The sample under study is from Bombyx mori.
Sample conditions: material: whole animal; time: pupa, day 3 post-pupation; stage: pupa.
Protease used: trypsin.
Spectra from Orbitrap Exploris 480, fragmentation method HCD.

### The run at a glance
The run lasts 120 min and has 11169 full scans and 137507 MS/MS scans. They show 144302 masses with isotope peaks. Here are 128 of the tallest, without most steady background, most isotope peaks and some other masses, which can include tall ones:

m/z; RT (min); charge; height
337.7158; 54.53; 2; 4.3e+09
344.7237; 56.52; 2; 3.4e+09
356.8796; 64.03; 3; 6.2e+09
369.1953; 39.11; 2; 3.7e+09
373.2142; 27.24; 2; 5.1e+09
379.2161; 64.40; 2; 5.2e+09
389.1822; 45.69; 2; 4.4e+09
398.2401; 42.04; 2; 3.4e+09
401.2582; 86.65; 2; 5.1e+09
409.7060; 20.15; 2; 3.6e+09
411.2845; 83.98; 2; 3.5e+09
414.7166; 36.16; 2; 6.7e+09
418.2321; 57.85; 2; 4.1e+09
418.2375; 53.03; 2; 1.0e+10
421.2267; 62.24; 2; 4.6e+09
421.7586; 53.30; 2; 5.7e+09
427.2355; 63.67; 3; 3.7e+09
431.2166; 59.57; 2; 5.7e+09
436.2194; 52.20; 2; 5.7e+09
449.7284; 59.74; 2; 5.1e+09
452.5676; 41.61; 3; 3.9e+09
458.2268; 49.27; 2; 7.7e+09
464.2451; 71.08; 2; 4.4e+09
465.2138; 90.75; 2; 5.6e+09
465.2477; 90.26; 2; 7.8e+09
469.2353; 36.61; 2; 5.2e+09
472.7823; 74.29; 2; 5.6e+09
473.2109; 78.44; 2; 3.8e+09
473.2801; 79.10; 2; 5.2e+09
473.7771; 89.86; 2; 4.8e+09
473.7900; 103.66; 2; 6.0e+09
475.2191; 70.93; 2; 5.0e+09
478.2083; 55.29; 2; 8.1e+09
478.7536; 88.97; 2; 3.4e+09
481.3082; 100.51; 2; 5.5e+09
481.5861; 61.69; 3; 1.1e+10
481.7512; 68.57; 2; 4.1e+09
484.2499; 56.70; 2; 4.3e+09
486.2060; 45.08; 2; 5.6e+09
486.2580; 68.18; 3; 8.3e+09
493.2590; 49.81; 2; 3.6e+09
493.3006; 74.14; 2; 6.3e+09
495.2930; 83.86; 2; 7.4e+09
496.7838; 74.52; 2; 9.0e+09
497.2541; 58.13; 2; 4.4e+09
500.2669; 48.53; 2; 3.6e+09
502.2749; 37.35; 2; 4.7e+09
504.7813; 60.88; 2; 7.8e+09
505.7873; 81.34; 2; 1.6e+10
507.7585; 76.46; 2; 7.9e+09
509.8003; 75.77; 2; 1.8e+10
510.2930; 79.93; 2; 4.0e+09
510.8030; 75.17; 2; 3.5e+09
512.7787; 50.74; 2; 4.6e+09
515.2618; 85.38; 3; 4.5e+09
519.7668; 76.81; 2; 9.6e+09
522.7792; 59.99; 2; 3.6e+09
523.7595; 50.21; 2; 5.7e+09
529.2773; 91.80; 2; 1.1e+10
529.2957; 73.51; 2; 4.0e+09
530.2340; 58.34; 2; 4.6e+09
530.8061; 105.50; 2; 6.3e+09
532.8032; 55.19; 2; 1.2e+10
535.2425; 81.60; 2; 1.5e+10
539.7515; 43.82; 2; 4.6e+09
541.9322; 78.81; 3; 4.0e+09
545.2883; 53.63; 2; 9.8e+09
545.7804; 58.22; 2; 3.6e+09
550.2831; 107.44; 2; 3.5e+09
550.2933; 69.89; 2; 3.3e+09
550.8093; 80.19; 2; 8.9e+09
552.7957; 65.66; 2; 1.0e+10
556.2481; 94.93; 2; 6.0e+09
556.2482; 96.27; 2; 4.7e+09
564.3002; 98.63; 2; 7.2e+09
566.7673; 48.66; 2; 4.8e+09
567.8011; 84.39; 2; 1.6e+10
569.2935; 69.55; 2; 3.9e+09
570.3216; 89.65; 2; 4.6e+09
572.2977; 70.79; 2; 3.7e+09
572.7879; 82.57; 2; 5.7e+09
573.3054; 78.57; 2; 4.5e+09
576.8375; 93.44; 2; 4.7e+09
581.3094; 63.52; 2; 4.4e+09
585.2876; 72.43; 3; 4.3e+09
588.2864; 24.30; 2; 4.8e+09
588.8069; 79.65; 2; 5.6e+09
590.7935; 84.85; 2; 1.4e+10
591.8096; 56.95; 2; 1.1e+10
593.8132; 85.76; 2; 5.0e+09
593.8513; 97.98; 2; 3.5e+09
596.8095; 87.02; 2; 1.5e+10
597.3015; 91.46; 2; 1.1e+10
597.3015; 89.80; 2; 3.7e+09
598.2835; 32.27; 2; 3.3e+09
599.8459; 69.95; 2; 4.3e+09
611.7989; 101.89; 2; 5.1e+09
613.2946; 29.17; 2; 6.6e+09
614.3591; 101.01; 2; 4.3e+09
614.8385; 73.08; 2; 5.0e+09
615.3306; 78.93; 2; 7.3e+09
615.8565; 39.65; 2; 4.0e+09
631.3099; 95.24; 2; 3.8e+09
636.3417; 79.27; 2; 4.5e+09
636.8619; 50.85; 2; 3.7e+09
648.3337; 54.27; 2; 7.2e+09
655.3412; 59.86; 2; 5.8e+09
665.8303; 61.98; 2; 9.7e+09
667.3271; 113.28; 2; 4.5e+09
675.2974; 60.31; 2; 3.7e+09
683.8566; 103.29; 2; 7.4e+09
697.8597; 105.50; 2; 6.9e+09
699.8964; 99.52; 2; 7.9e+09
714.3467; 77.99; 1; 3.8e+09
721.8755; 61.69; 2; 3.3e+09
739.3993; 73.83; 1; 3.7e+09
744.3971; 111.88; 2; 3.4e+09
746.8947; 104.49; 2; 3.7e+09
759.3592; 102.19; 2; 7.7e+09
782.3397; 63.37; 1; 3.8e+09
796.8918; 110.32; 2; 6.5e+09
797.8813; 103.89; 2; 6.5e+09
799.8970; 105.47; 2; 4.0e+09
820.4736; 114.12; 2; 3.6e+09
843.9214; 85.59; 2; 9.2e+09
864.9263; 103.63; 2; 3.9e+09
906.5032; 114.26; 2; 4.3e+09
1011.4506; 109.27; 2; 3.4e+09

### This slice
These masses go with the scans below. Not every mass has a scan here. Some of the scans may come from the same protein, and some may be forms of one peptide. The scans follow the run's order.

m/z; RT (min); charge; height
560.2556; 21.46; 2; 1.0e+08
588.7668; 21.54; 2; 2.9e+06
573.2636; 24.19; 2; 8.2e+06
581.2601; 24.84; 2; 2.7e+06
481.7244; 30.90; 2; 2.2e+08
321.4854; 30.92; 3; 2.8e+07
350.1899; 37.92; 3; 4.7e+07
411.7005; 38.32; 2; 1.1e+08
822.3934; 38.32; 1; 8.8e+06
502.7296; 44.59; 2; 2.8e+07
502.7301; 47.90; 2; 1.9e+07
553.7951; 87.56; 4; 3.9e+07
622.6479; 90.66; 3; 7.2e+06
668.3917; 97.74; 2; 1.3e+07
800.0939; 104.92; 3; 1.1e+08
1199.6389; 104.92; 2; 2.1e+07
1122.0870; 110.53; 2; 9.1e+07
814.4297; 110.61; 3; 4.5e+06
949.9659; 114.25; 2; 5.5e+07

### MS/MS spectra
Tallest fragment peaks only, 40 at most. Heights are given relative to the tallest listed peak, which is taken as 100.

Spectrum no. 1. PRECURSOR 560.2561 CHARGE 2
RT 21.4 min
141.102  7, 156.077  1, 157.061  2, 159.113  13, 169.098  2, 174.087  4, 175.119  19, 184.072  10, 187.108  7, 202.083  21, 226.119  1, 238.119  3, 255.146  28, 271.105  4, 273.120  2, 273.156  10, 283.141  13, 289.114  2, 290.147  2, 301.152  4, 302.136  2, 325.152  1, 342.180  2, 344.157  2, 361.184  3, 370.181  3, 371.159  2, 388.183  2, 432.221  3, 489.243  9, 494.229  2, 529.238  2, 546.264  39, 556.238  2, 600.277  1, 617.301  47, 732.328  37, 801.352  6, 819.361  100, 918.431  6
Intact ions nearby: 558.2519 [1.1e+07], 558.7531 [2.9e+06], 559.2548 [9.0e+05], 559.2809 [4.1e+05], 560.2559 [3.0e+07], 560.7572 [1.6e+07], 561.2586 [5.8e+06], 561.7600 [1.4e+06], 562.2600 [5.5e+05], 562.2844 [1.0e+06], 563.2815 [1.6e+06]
Call: GGSVSDAGGAADR
Match probability: 0.99
From: vesicle-fusing ATPase (ter94, Q2V0H5)
Fragment annotation: y9 (819.361) | y7 (617.301) | y6 (546.264) | y8 (732.328) | b3 (202.083) | y1 (175.119) | int. SV-CO (159.113) | b4-H2O (283.141) | b3-H2O (184.072) | a4 (273.156) | y5 (489.243) | int. SV (187.108) | y10 (918.431) | y9-H2O (801.352) | a3 (174.087) | b4 (301.152) | y3 (361.184) | y4 (432.221) | y11-H2O²⁺ (494.229) | y2-NH3 (273.120) | y6-NH3 (529.238) | y2 (290.147) | y3-NH3 (344.157) | b5 (388.183) | b7-H2O (556.238) | int. VSD (302.136) | int. SV-H2O (169.098) | y7-NH3 (600.277)

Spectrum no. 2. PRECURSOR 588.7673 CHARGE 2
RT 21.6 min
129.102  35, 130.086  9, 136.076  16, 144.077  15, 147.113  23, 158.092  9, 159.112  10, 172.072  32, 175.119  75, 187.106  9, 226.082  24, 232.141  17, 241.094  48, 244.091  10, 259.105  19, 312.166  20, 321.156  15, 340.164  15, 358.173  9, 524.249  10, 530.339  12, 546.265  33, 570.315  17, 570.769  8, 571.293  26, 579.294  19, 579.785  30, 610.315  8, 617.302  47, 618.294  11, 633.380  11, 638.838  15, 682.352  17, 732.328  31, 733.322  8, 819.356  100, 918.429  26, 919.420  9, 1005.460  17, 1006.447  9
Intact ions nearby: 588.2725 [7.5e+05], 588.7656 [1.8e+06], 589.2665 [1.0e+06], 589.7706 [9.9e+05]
Relative to scan 1, the neutral mass is about 57.02 Da heavier. Shared peaks include scan 1's y1, y6, y7, y8, y9 and y10. Shifted by that mass: scan 1's b3 to 259.105, b4 to 358.173.
Call: [+57.0215]-GGSVSDAGGAADR
Match probability: 0.70
From: vesicle-fusing ATPase (ter94, Q2V0H5), if the peptide is right
Fragment annotation: y9 (819.356) | y1 (175.119) | b3-H2O (241.094) | y7 (617.302) | y6 (546.265) | b2 (172.072) | y8 (732.328) | y10 (918.429) | b3 (259.105) | y11 (1005.460) | a2 (144.077) | b4-H2O (340.164) | int. SV-CO (159.112) | int. SV (187.106) | y1-NH3 (158.092) | b4 (358.173)

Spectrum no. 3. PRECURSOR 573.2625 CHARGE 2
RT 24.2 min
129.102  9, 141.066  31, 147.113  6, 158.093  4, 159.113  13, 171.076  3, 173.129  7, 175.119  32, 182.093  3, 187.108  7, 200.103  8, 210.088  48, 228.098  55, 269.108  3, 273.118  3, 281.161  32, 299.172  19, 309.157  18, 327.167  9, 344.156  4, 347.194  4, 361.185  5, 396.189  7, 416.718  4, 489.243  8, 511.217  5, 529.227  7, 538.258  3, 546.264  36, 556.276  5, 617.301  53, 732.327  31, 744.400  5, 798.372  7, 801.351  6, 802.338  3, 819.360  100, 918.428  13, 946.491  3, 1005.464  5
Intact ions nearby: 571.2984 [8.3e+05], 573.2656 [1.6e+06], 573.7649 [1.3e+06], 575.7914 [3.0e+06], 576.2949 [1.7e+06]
Against scan 1, the neutral mass is about 26.01 Da heavier. Recurring here: that scan's y1, y3, y5, y6, y7, y8, y9 and y10. Moved by the same mass: scan 1's b3 to 228.098, b4 to 327.167.
Call: [+26.0157]-GGSVSDAGGAADR
Match probability: 0.90
From: vesicle-fusing ATPase (ter94, Q2V0H5)
Fragment annotation: y9 (819.360) | b3 (228.098) | y7 (617.301) | b3-H2O (210.088) | y6 (546.264) | y1 (175.119) | b2 (141.066) | y8 (732.327) | a4 (299.172) | y7²⁺ (309.157) | int. SV-CO (159.113) | y10 (918.428) | b4 (327.167) | y5 (489.243) | a3 (200.103) | int. SV (187.108) | b6 (529.227) | b5-H2O (396.189) | y9-H2O (801.351) | b6-H2O (511.217) | y11 (1005.464) | y3 (361.185) | y1-NH3 (158.093) | y3-NH3 (344.156) | y9-NH3 (802.338) | y2-NH3 (273.118)

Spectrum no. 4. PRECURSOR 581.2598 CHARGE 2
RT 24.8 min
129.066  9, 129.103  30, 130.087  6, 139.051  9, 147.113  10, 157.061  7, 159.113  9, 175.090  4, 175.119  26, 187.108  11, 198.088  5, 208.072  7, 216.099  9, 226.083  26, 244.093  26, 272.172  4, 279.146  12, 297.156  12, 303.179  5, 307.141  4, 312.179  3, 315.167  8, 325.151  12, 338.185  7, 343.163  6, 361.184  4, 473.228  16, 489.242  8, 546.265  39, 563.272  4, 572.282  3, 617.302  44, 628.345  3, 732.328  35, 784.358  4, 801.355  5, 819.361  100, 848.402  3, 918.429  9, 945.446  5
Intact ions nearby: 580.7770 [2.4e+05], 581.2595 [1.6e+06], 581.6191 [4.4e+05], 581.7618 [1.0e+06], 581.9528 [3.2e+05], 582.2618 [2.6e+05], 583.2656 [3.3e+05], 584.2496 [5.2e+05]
Compared with scan 1, the neutral mass is about 42.01 Da heavier. Shared peaks include scan 1's y1, y3, y5, y6, y7, y8, y9 and y10. Shifted by that mass: scan 1's b3 to 244.093, b4 to 343.163.
Call: [+42.0106]-GGSVSDAGGAADR
Match probability: 0.85
From: vesicle-fusing ATPase (ter94, Q2V0H5)
Fragment annotation: y9 (819.361) | y7 (617.302) | y6 (546.265) | y8 (732.328) | b3 (244.093) | b3-H2O (226.083) | y1 (175.119) | b4-H2O (325.151) | int. SV (187.108) | y10 (918.429) | a2 (129.066) | b2-H2O (139.051) | int. SV-CO (159.113) | a3 (216.099) | y5 (489.242) | a4 (315.167) | b2 (157.061) | b4 (343.163) | y9-H2O (801.355) | y3 (361.184)

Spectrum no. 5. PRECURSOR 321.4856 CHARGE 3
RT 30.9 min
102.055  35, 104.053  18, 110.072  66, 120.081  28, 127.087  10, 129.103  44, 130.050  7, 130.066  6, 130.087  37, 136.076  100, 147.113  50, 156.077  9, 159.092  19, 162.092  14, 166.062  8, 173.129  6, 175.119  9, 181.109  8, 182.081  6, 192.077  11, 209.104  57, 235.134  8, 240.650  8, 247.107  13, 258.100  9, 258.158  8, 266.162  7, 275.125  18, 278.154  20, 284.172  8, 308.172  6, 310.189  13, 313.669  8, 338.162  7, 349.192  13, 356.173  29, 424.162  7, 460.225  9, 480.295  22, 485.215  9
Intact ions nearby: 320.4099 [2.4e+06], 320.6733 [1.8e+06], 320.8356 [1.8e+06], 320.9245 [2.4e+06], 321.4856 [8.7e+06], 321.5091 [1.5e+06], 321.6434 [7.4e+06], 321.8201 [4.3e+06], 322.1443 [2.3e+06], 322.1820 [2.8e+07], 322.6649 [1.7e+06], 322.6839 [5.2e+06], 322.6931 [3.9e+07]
Call: AHFEEAMK
Match probability: 0.99
From: vesicle-fusing ATPase (ter94, Q2V0H5)
Fragment annotation: Imm-H (110.072) | b2 (209.104) | y1 (147.113) | y1-H2O (129.103) | y1-NH3 (130.087) | Imm-E (102.055) | b3 (356.173) | Imm-F (120.081) | y2 (278.154) | Imm-M (104.053) | y3 (349.192) | b4 (485.215) | y4-H2O (460.225) | a2 (181.109) | b3-H2O (338.162)

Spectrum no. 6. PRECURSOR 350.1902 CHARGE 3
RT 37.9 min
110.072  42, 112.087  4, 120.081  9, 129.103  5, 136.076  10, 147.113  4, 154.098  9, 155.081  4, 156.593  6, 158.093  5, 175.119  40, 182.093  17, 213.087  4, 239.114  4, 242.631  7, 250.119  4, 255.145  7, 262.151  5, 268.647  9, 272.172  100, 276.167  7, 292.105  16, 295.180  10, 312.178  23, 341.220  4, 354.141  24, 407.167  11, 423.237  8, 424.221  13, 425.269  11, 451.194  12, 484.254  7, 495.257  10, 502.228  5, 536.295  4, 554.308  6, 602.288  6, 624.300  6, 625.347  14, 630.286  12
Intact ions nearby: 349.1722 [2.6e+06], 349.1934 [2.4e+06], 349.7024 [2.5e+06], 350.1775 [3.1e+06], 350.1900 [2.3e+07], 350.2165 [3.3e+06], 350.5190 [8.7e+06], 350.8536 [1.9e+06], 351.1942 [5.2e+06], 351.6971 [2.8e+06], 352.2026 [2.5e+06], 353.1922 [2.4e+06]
Call: QAIE[-18.0106]AEIHR
Match probability: 0.80
From: vesicle-fusing ATPase (ter94, Q2V0H5), if the peptide is right
Fragment annotation: Imm-H (110.072) | y1 (175.119) | y2 (312.178) | b2-H2O (182.093) | y5 (625.347) | b4 (424.221) | b5 (495.257) | b3-H2O (295.180) | b6 (624.300) | y4 (554.308) | y2²⁺ (156.593) | y1-NH3 (158.093) | y4-H2O (536.295) | Imm-R-NH3 (112.087)

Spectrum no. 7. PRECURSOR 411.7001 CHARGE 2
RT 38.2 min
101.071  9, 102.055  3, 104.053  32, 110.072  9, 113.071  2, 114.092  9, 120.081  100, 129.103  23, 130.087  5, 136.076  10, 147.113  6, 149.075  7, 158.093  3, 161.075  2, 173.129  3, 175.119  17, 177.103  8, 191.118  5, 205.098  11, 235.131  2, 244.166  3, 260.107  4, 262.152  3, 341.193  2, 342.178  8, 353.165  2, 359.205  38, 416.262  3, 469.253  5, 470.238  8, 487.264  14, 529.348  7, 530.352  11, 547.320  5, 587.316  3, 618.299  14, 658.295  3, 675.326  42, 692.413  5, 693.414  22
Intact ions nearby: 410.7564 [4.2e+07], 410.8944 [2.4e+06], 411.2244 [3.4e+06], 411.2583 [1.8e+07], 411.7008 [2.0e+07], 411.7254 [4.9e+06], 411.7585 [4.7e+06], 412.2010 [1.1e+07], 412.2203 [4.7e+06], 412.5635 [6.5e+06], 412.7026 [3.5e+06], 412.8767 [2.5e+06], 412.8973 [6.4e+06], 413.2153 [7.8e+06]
Call: FGMQPSR
Match probability: 0.99
From: vesicle-fusing ATPase (ter94, Q2V0H5)
Fragment annotation: Imm-F (120.081) | y6 (675.326) | y3 (359.205) | Imm-M (104.053) | y1 (175.119) | y5 (618.299) | y4 (487.264) | b2 (205.098) | Imm-Q (101.071) | y4-NH3 (470.238) | y3-NH3 (342.178) | a2 (177.103) | y4-H2O (469.253) | int. MQ (260.107) | y1-NH3 (158.093) | y6-NH3 (658.295) | y2 (262.152) | y4-H2O²⁺ (235.131) | y3-H2O (341.193)

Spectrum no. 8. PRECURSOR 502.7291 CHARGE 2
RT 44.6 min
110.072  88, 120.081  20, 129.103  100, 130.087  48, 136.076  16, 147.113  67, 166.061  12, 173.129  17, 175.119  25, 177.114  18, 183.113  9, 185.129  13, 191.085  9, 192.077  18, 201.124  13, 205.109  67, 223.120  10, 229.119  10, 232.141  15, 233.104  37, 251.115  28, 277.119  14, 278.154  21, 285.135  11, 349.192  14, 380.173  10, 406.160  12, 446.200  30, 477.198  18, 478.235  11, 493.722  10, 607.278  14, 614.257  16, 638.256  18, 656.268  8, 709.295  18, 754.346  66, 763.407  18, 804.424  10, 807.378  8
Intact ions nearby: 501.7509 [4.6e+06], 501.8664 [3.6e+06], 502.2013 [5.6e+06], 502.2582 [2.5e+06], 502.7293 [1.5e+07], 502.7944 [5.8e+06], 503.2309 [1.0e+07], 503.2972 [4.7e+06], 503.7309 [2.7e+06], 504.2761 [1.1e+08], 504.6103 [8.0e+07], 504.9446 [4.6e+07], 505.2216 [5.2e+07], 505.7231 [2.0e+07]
Compared with scan 5, this peptide measures about 42.01 Da heavier. The peaks in common include scan 5's y1, y2 and y3. Shifted by that mass: that scan's b2 to 251.115.
Call: [+42.0106]-AHFEEAMK
Match probability: 0.90
From: vesicle-fusing ATPase (ter94, Q2V0H5)
Fragment annotation: y1-H2O (129.103) | Imm-H (110.072) | y1 (147.113) | y6 (754.346) | y1-NH3 (130.087) | b2-H2O (233.104) | b2 (251.115) | y2 (278.154) | Imm-F (120.081) | b6-H2O (709.295) | b5-H2O (638.256) | int. FEEA (477.198) | y3 (349.192) | int. FE (277.119) | y5 (607.278) | int. FEE (406.160) | int. HF (285.135) | y4 (478.235) | parent-H2O²⁺ (493.722) | a2 (223.120) | b3-H2O (380.173) | b5 (656.268)

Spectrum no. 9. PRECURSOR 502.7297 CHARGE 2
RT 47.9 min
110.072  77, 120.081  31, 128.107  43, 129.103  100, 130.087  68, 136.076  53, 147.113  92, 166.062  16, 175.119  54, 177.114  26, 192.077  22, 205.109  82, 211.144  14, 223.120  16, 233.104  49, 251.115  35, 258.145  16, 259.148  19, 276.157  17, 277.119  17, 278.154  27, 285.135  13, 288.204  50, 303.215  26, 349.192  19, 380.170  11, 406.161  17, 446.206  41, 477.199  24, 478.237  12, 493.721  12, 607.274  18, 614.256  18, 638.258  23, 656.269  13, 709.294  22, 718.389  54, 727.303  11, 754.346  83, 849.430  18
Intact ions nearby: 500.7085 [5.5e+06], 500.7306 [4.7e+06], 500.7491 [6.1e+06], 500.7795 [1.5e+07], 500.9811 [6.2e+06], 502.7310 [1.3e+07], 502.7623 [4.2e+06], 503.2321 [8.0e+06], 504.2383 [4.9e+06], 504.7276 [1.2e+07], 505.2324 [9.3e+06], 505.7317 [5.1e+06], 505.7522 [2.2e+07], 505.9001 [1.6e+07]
The same precursor as scan 8, but 3 min later. Shared peaks include that scan's b2, b5, y1, y2, y3, y4, y5 and y6.
Call: [+42.0106]-AHFEEAMK
Match probability: 0.90
From: vesicle-fusing ATPase (ter94, Q2V0H5)
Fragment annotation: y1-H2O (129.103) | y1 (147.113) | y6 (754.346) | Imm-H (110.072) | y1-NH3 (130.087) | b2-H2O (233.104) | y7²⁺ (446.206) | b2 (251.115) | Imm-F (120.081) | y2 (278.154) | int. FEEA (477.199) | b5-H2O (638.258) | b6-H2O (709.294) | y3 (349.192) | y5 (607.274) | int. FEE (406.161) | int. FE (277.119) | a2 (223.120) | int. HF (285.135) | b5 (656.269) | parent-H2O²⁺ (493.721) | y4 (478.237) | b6 (727.303) | b3-H2O (380.170)

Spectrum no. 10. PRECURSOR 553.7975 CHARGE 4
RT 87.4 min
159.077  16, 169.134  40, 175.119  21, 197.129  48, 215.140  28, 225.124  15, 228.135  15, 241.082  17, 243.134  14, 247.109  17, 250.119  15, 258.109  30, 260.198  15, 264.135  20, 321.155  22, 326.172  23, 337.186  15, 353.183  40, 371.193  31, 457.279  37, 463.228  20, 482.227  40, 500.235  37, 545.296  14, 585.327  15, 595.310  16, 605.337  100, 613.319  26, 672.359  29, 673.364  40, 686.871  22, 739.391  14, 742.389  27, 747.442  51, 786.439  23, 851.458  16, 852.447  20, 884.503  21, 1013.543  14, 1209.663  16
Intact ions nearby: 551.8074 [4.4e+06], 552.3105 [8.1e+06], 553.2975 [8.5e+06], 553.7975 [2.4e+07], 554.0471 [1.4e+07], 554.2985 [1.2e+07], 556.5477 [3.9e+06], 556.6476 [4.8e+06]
Call: ELQELVQYPVEHPDKFLK
Match probability: 0.99
From: vesicle-fusing ATPase (ter94, Q2V0H5)
Fragment annotation: y10²⁺ (605.337) | y6 (747.442) | int. PV (197.129) | b3-H2O (353.183) | int. PV-CO (169.134) | b4-H2O (482.227) | b4 (500.235) | b3 (371.193) | int. QE (258.109) | a2 (215.140) | y12-NH3²⁺ (742.389) | b5 (613.319) | int. PVE (326.172) | y11²⁺ (686.871) | y7 (884.503) | int. PVEH (463.228) | y10 (1209.663) | b5-H2O (595.310) | a5 (585.327) | int. VQ (228.135) | b2-H2O (225.124) | y2 (260.198) | b2 (243.134) | y8 (1013.543)

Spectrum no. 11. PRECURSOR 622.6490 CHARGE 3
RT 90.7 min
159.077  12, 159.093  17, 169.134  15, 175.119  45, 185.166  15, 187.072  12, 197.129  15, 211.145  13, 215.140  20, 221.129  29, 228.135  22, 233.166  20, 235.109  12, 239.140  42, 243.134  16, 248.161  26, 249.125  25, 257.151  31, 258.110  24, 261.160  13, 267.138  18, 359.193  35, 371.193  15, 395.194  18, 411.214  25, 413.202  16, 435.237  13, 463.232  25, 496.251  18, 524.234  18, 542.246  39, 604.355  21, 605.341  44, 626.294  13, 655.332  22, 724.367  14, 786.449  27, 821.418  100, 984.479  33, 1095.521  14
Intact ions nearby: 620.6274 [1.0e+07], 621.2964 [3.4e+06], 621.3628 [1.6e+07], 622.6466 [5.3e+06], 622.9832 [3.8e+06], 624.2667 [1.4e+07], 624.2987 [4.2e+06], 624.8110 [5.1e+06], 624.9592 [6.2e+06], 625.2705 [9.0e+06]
Call: [+42.0106]-ELQELVQYPVEHPDK
Match probability: 0.75
From: vesicle-fusing ATPase (ter94, Q2V0H5), if the peptide is right
Fragment annotation: y7 (821.418) | b4 (542.246) | y3 (359.193) | y8 (984.479) | a2 (257.151) | y7²⁺ (411.214) | int. PVEH (463.232) | int. QE (258.110) | int. VQ (228.135) | b5 (655.332) | int. EL-CO (215.140) | y4 (496.251) | b3-H2O (395.194) | b4-H2O (524.234) | b2-H2O (267.138) | b3 (413.202) | int. EL (243.134) | int. PV-CO (169.134) | int. LQE (371.193) | int. PV (197.129) | y9-NH3 (1095.521) | y6 (724.367)

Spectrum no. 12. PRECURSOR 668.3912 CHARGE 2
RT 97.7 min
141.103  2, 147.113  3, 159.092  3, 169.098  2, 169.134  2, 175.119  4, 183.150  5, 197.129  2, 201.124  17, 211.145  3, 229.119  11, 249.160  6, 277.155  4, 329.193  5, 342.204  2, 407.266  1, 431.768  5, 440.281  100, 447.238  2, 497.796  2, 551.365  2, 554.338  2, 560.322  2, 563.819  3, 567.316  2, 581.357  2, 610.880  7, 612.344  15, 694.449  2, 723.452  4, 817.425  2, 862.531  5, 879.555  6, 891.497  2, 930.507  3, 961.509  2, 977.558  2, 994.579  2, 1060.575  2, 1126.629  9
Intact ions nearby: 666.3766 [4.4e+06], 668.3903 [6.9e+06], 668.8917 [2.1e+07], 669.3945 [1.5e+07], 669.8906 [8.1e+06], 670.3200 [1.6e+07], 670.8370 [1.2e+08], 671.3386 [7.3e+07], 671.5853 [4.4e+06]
Call: DIIDPAILRPGR
Match probability: 0.55
Could also be: DILDPALLRPGR, probability 0.45
From: vesicle-fusing ATPase (ter94, Q2V0H5)
Fragment annotation, taking the likeliest candidate: y8²⁺ (440.281) | a2 (201.124) | b2 (229.119) | y11²⁺ (610.880) | y8 (879.555) | y8-NH3 (862.531) | y8-NH3²⁺ (431.768) | y3 (329.193) | y1 (175.119) | int. PA (169.098) | y10²⁺ (554.338) | y9²⁺ (497.796) | y9 (994.579) | y9-NH3 (977.558) | b3 (342.204) | int. PA-CO (141.103) | y5-NH3 (581.357) | int. PAILR (551.365)

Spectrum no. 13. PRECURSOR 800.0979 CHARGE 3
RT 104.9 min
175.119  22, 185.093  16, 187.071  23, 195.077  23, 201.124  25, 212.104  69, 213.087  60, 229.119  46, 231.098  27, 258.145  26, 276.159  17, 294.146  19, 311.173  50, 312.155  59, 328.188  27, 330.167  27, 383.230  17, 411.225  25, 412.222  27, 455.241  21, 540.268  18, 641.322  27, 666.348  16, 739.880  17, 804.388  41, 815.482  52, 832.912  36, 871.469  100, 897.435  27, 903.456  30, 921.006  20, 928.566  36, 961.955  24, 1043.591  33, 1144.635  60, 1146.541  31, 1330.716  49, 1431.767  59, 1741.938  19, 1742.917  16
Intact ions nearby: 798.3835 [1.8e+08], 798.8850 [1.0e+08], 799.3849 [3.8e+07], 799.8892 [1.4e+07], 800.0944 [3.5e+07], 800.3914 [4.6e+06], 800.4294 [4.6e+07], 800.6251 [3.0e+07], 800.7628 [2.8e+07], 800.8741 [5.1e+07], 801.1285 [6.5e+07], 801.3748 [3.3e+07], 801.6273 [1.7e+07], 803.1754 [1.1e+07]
Call: ETVVEVPNVTWTDIGGLEGVKR
Match probability: 0.90
From: vesicle-fusing ATPase (ter94, Q2V0H5)
Fragment annotation: y16²⁺ (871.469) | int. PN (212.104) | b2-H2O (213.087) | y11 (1144.635) | y13 (1431.767) | b3-H2O (312.155) | y8 (815.482) | int. VPN (311.173) | y12 (1330.716) | int. VE (229.119) | y9 (928.566) | y10 (1043.591) | b2 (231.098) | int. PNVT (412.222) | int. VVE (328.188) | b3 (330.167) | int. TV (201.124) | b4-H2O (411.225) | int. EG (187.071) | y1 (175.119) | y17²⁺ (921.006) | y16 (1741.938) | b5-H2O (540.268)

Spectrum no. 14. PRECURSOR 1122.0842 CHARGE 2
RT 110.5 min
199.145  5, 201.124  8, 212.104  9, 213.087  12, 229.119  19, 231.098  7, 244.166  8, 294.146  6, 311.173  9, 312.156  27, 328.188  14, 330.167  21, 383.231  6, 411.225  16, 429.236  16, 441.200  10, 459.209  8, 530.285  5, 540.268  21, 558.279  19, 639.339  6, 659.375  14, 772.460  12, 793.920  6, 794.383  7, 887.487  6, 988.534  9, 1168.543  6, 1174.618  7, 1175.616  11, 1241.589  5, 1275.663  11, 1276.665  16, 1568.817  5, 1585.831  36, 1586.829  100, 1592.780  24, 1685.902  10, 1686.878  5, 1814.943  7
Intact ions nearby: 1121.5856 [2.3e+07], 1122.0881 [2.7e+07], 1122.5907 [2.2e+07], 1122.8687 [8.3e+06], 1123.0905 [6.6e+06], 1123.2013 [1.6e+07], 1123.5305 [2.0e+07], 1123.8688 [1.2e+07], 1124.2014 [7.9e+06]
Call: ETVVEVPN[+0.9840]VTWTDIGGLEGVK
Match probability: 0.45
Could also be: ETVVEVPNVTWTDIGGLEGVK selected as M+1, probability 0.40
From: vesicle-fusing ATPase (ter94, Q2V0H5)
Fragment annotation, taking the likeliest candidate: y15 (1586.829) | b3-H2O (312.156) | b5-H2O (540.268) | b3 (330.167) | int. VE (229.119) | b5 (558.279) | y12 iso1 (1276.665) | b4-H2O (411.225) | b4 (429.236) | y7 (659.375) | int. VVE (328.188) | y8 (772.460) | b2-H2O (213.087) | y12 (1275.663) | int. EVPN[+0.9840] (441.200) | y10 (988.534) | int. TV (201.124) | y11 (1174.618) | y17 (1814.943) | b2 (231.098) | y9 (887.487) | b6-H2O (639.339) | y15-H2O (1568.817) | int. VV (199.145) | a5 (530.285)

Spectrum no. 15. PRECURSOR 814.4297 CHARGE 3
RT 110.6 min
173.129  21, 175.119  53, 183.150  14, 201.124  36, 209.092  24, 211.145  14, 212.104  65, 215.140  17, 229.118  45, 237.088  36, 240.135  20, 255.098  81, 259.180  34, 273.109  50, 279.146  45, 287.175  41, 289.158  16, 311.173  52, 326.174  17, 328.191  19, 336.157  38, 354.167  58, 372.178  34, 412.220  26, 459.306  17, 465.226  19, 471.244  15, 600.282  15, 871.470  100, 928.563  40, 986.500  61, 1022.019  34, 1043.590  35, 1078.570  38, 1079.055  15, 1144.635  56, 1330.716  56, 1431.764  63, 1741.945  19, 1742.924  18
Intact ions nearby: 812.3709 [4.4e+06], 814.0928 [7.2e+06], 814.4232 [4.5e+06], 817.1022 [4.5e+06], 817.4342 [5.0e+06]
Call: no reliable match

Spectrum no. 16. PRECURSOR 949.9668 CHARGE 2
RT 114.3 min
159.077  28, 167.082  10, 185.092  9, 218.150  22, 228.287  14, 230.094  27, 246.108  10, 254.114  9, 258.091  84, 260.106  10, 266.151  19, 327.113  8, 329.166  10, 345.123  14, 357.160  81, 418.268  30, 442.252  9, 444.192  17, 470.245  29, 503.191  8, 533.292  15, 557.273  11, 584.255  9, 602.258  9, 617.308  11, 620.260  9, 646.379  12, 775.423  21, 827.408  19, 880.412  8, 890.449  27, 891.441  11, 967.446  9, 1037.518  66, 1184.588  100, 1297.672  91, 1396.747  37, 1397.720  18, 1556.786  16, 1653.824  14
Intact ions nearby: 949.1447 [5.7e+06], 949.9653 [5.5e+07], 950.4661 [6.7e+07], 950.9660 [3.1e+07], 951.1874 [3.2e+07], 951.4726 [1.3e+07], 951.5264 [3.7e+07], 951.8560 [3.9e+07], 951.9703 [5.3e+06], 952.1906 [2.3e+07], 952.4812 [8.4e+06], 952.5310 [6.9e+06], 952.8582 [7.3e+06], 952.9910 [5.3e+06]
Call: SASPC[+57.0215]VLFFDELDSIAK
Match probability: 0.99
From: vesicle-fusing ATPase (ter94, Q2V0H5)
Fragment annotation: y10 (1184.588) | y11 (1297.672) | int. PC[+57.0215] (258.091) | int. PC[+57.0215]V (357.160) | y9 (1037.518) | y12 (1396.747) | y4 (418.268) | int. PC[+57.0215]VL (470.245) | b2 (159.077) | int. PC[+57.0215]-CO (230.094) | y8 (890.449) | y2 (218.150) | y7 (775.423) | y14²⁺ (827.408) | int. SPC[+57.0215]V (444.192) | y13 (1556.786) | y5 (533.292) | y14 (1653.824) | int. SPC[+57.0215] (345.123) | y6 (646.379) | b3 (246.108) | int. C[+57.0215]V (260.106) | int. SP-H2O (167.082) | int. SP (185.092) | b6-H2O (584.255) | b6 (602.258) | int. SPC[+57.0215]-H2O (327.113) | b5 (503.191)

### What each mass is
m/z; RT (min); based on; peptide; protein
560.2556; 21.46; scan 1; GGSVSDAGGAADR; ter94
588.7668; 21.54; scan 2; [+57.0215]-GGSVSDAGGAADR (uncertain); ter94, if the peptide is right
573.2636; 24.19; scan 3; [+26.0157]-GGSVSDAGGAADR; ter94
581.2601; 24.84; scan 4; [+42.0106]-GGSVSDAGGAADR; ter94
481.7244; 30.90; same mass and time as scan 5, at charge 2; AHFEEAMK; ter94
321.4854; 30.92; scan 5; AHFEEAMK; ter94
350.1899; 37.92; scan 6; QAIE[-18.0106]AEIHR (uncertain); ter94, if the peptide is right
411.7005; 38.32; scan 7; FGMQPSR; ter94
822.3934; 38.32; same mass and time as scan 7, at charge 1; FGMQPSR; ter94
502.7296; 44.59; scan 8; [+42.0106]-AHFEEAMK; ter94
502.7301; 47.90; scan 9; [+42.0106]-AHFEEAMK; ter94
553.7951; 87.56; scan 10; ELQELVQYPVEHPDKFLK; ter94
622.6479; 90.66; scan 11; [+42.0106]-ELQELVQYPVEHPDK (uncertain); ter94, if the peptide is right
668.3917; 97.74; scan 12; DIIDPAILRPGR (I or L uncertain); ter94
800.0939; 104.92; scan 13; ETVVEVPNVTWTDIGGLEGVKR; ter94
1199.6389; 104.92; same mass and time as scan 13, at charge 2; ETVVEVPNVTWTDIGGLEGVKR; ter94
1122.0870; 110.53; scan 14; ETVVEVPN[+0.9840]VTWTDIGGLEGVK (uncertain); ter94
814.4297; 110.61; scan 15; unassigned; -
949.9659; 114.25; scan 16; SASPC[+57.0215]VLFFDELDSIAK; ter94

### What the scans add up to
- Scans 1, 3, 4, 5, 7, 8, 9, 10, 12, 13, 14 and 16: 8 peptides of vesicle-fusing ATPase (ter94, Q2V0H5). These scans cover residues 464-510, 566-582, 585-597, 625-636 and 734-741 of its 805 residues. Scans 2, 6 and 11 may belong here too.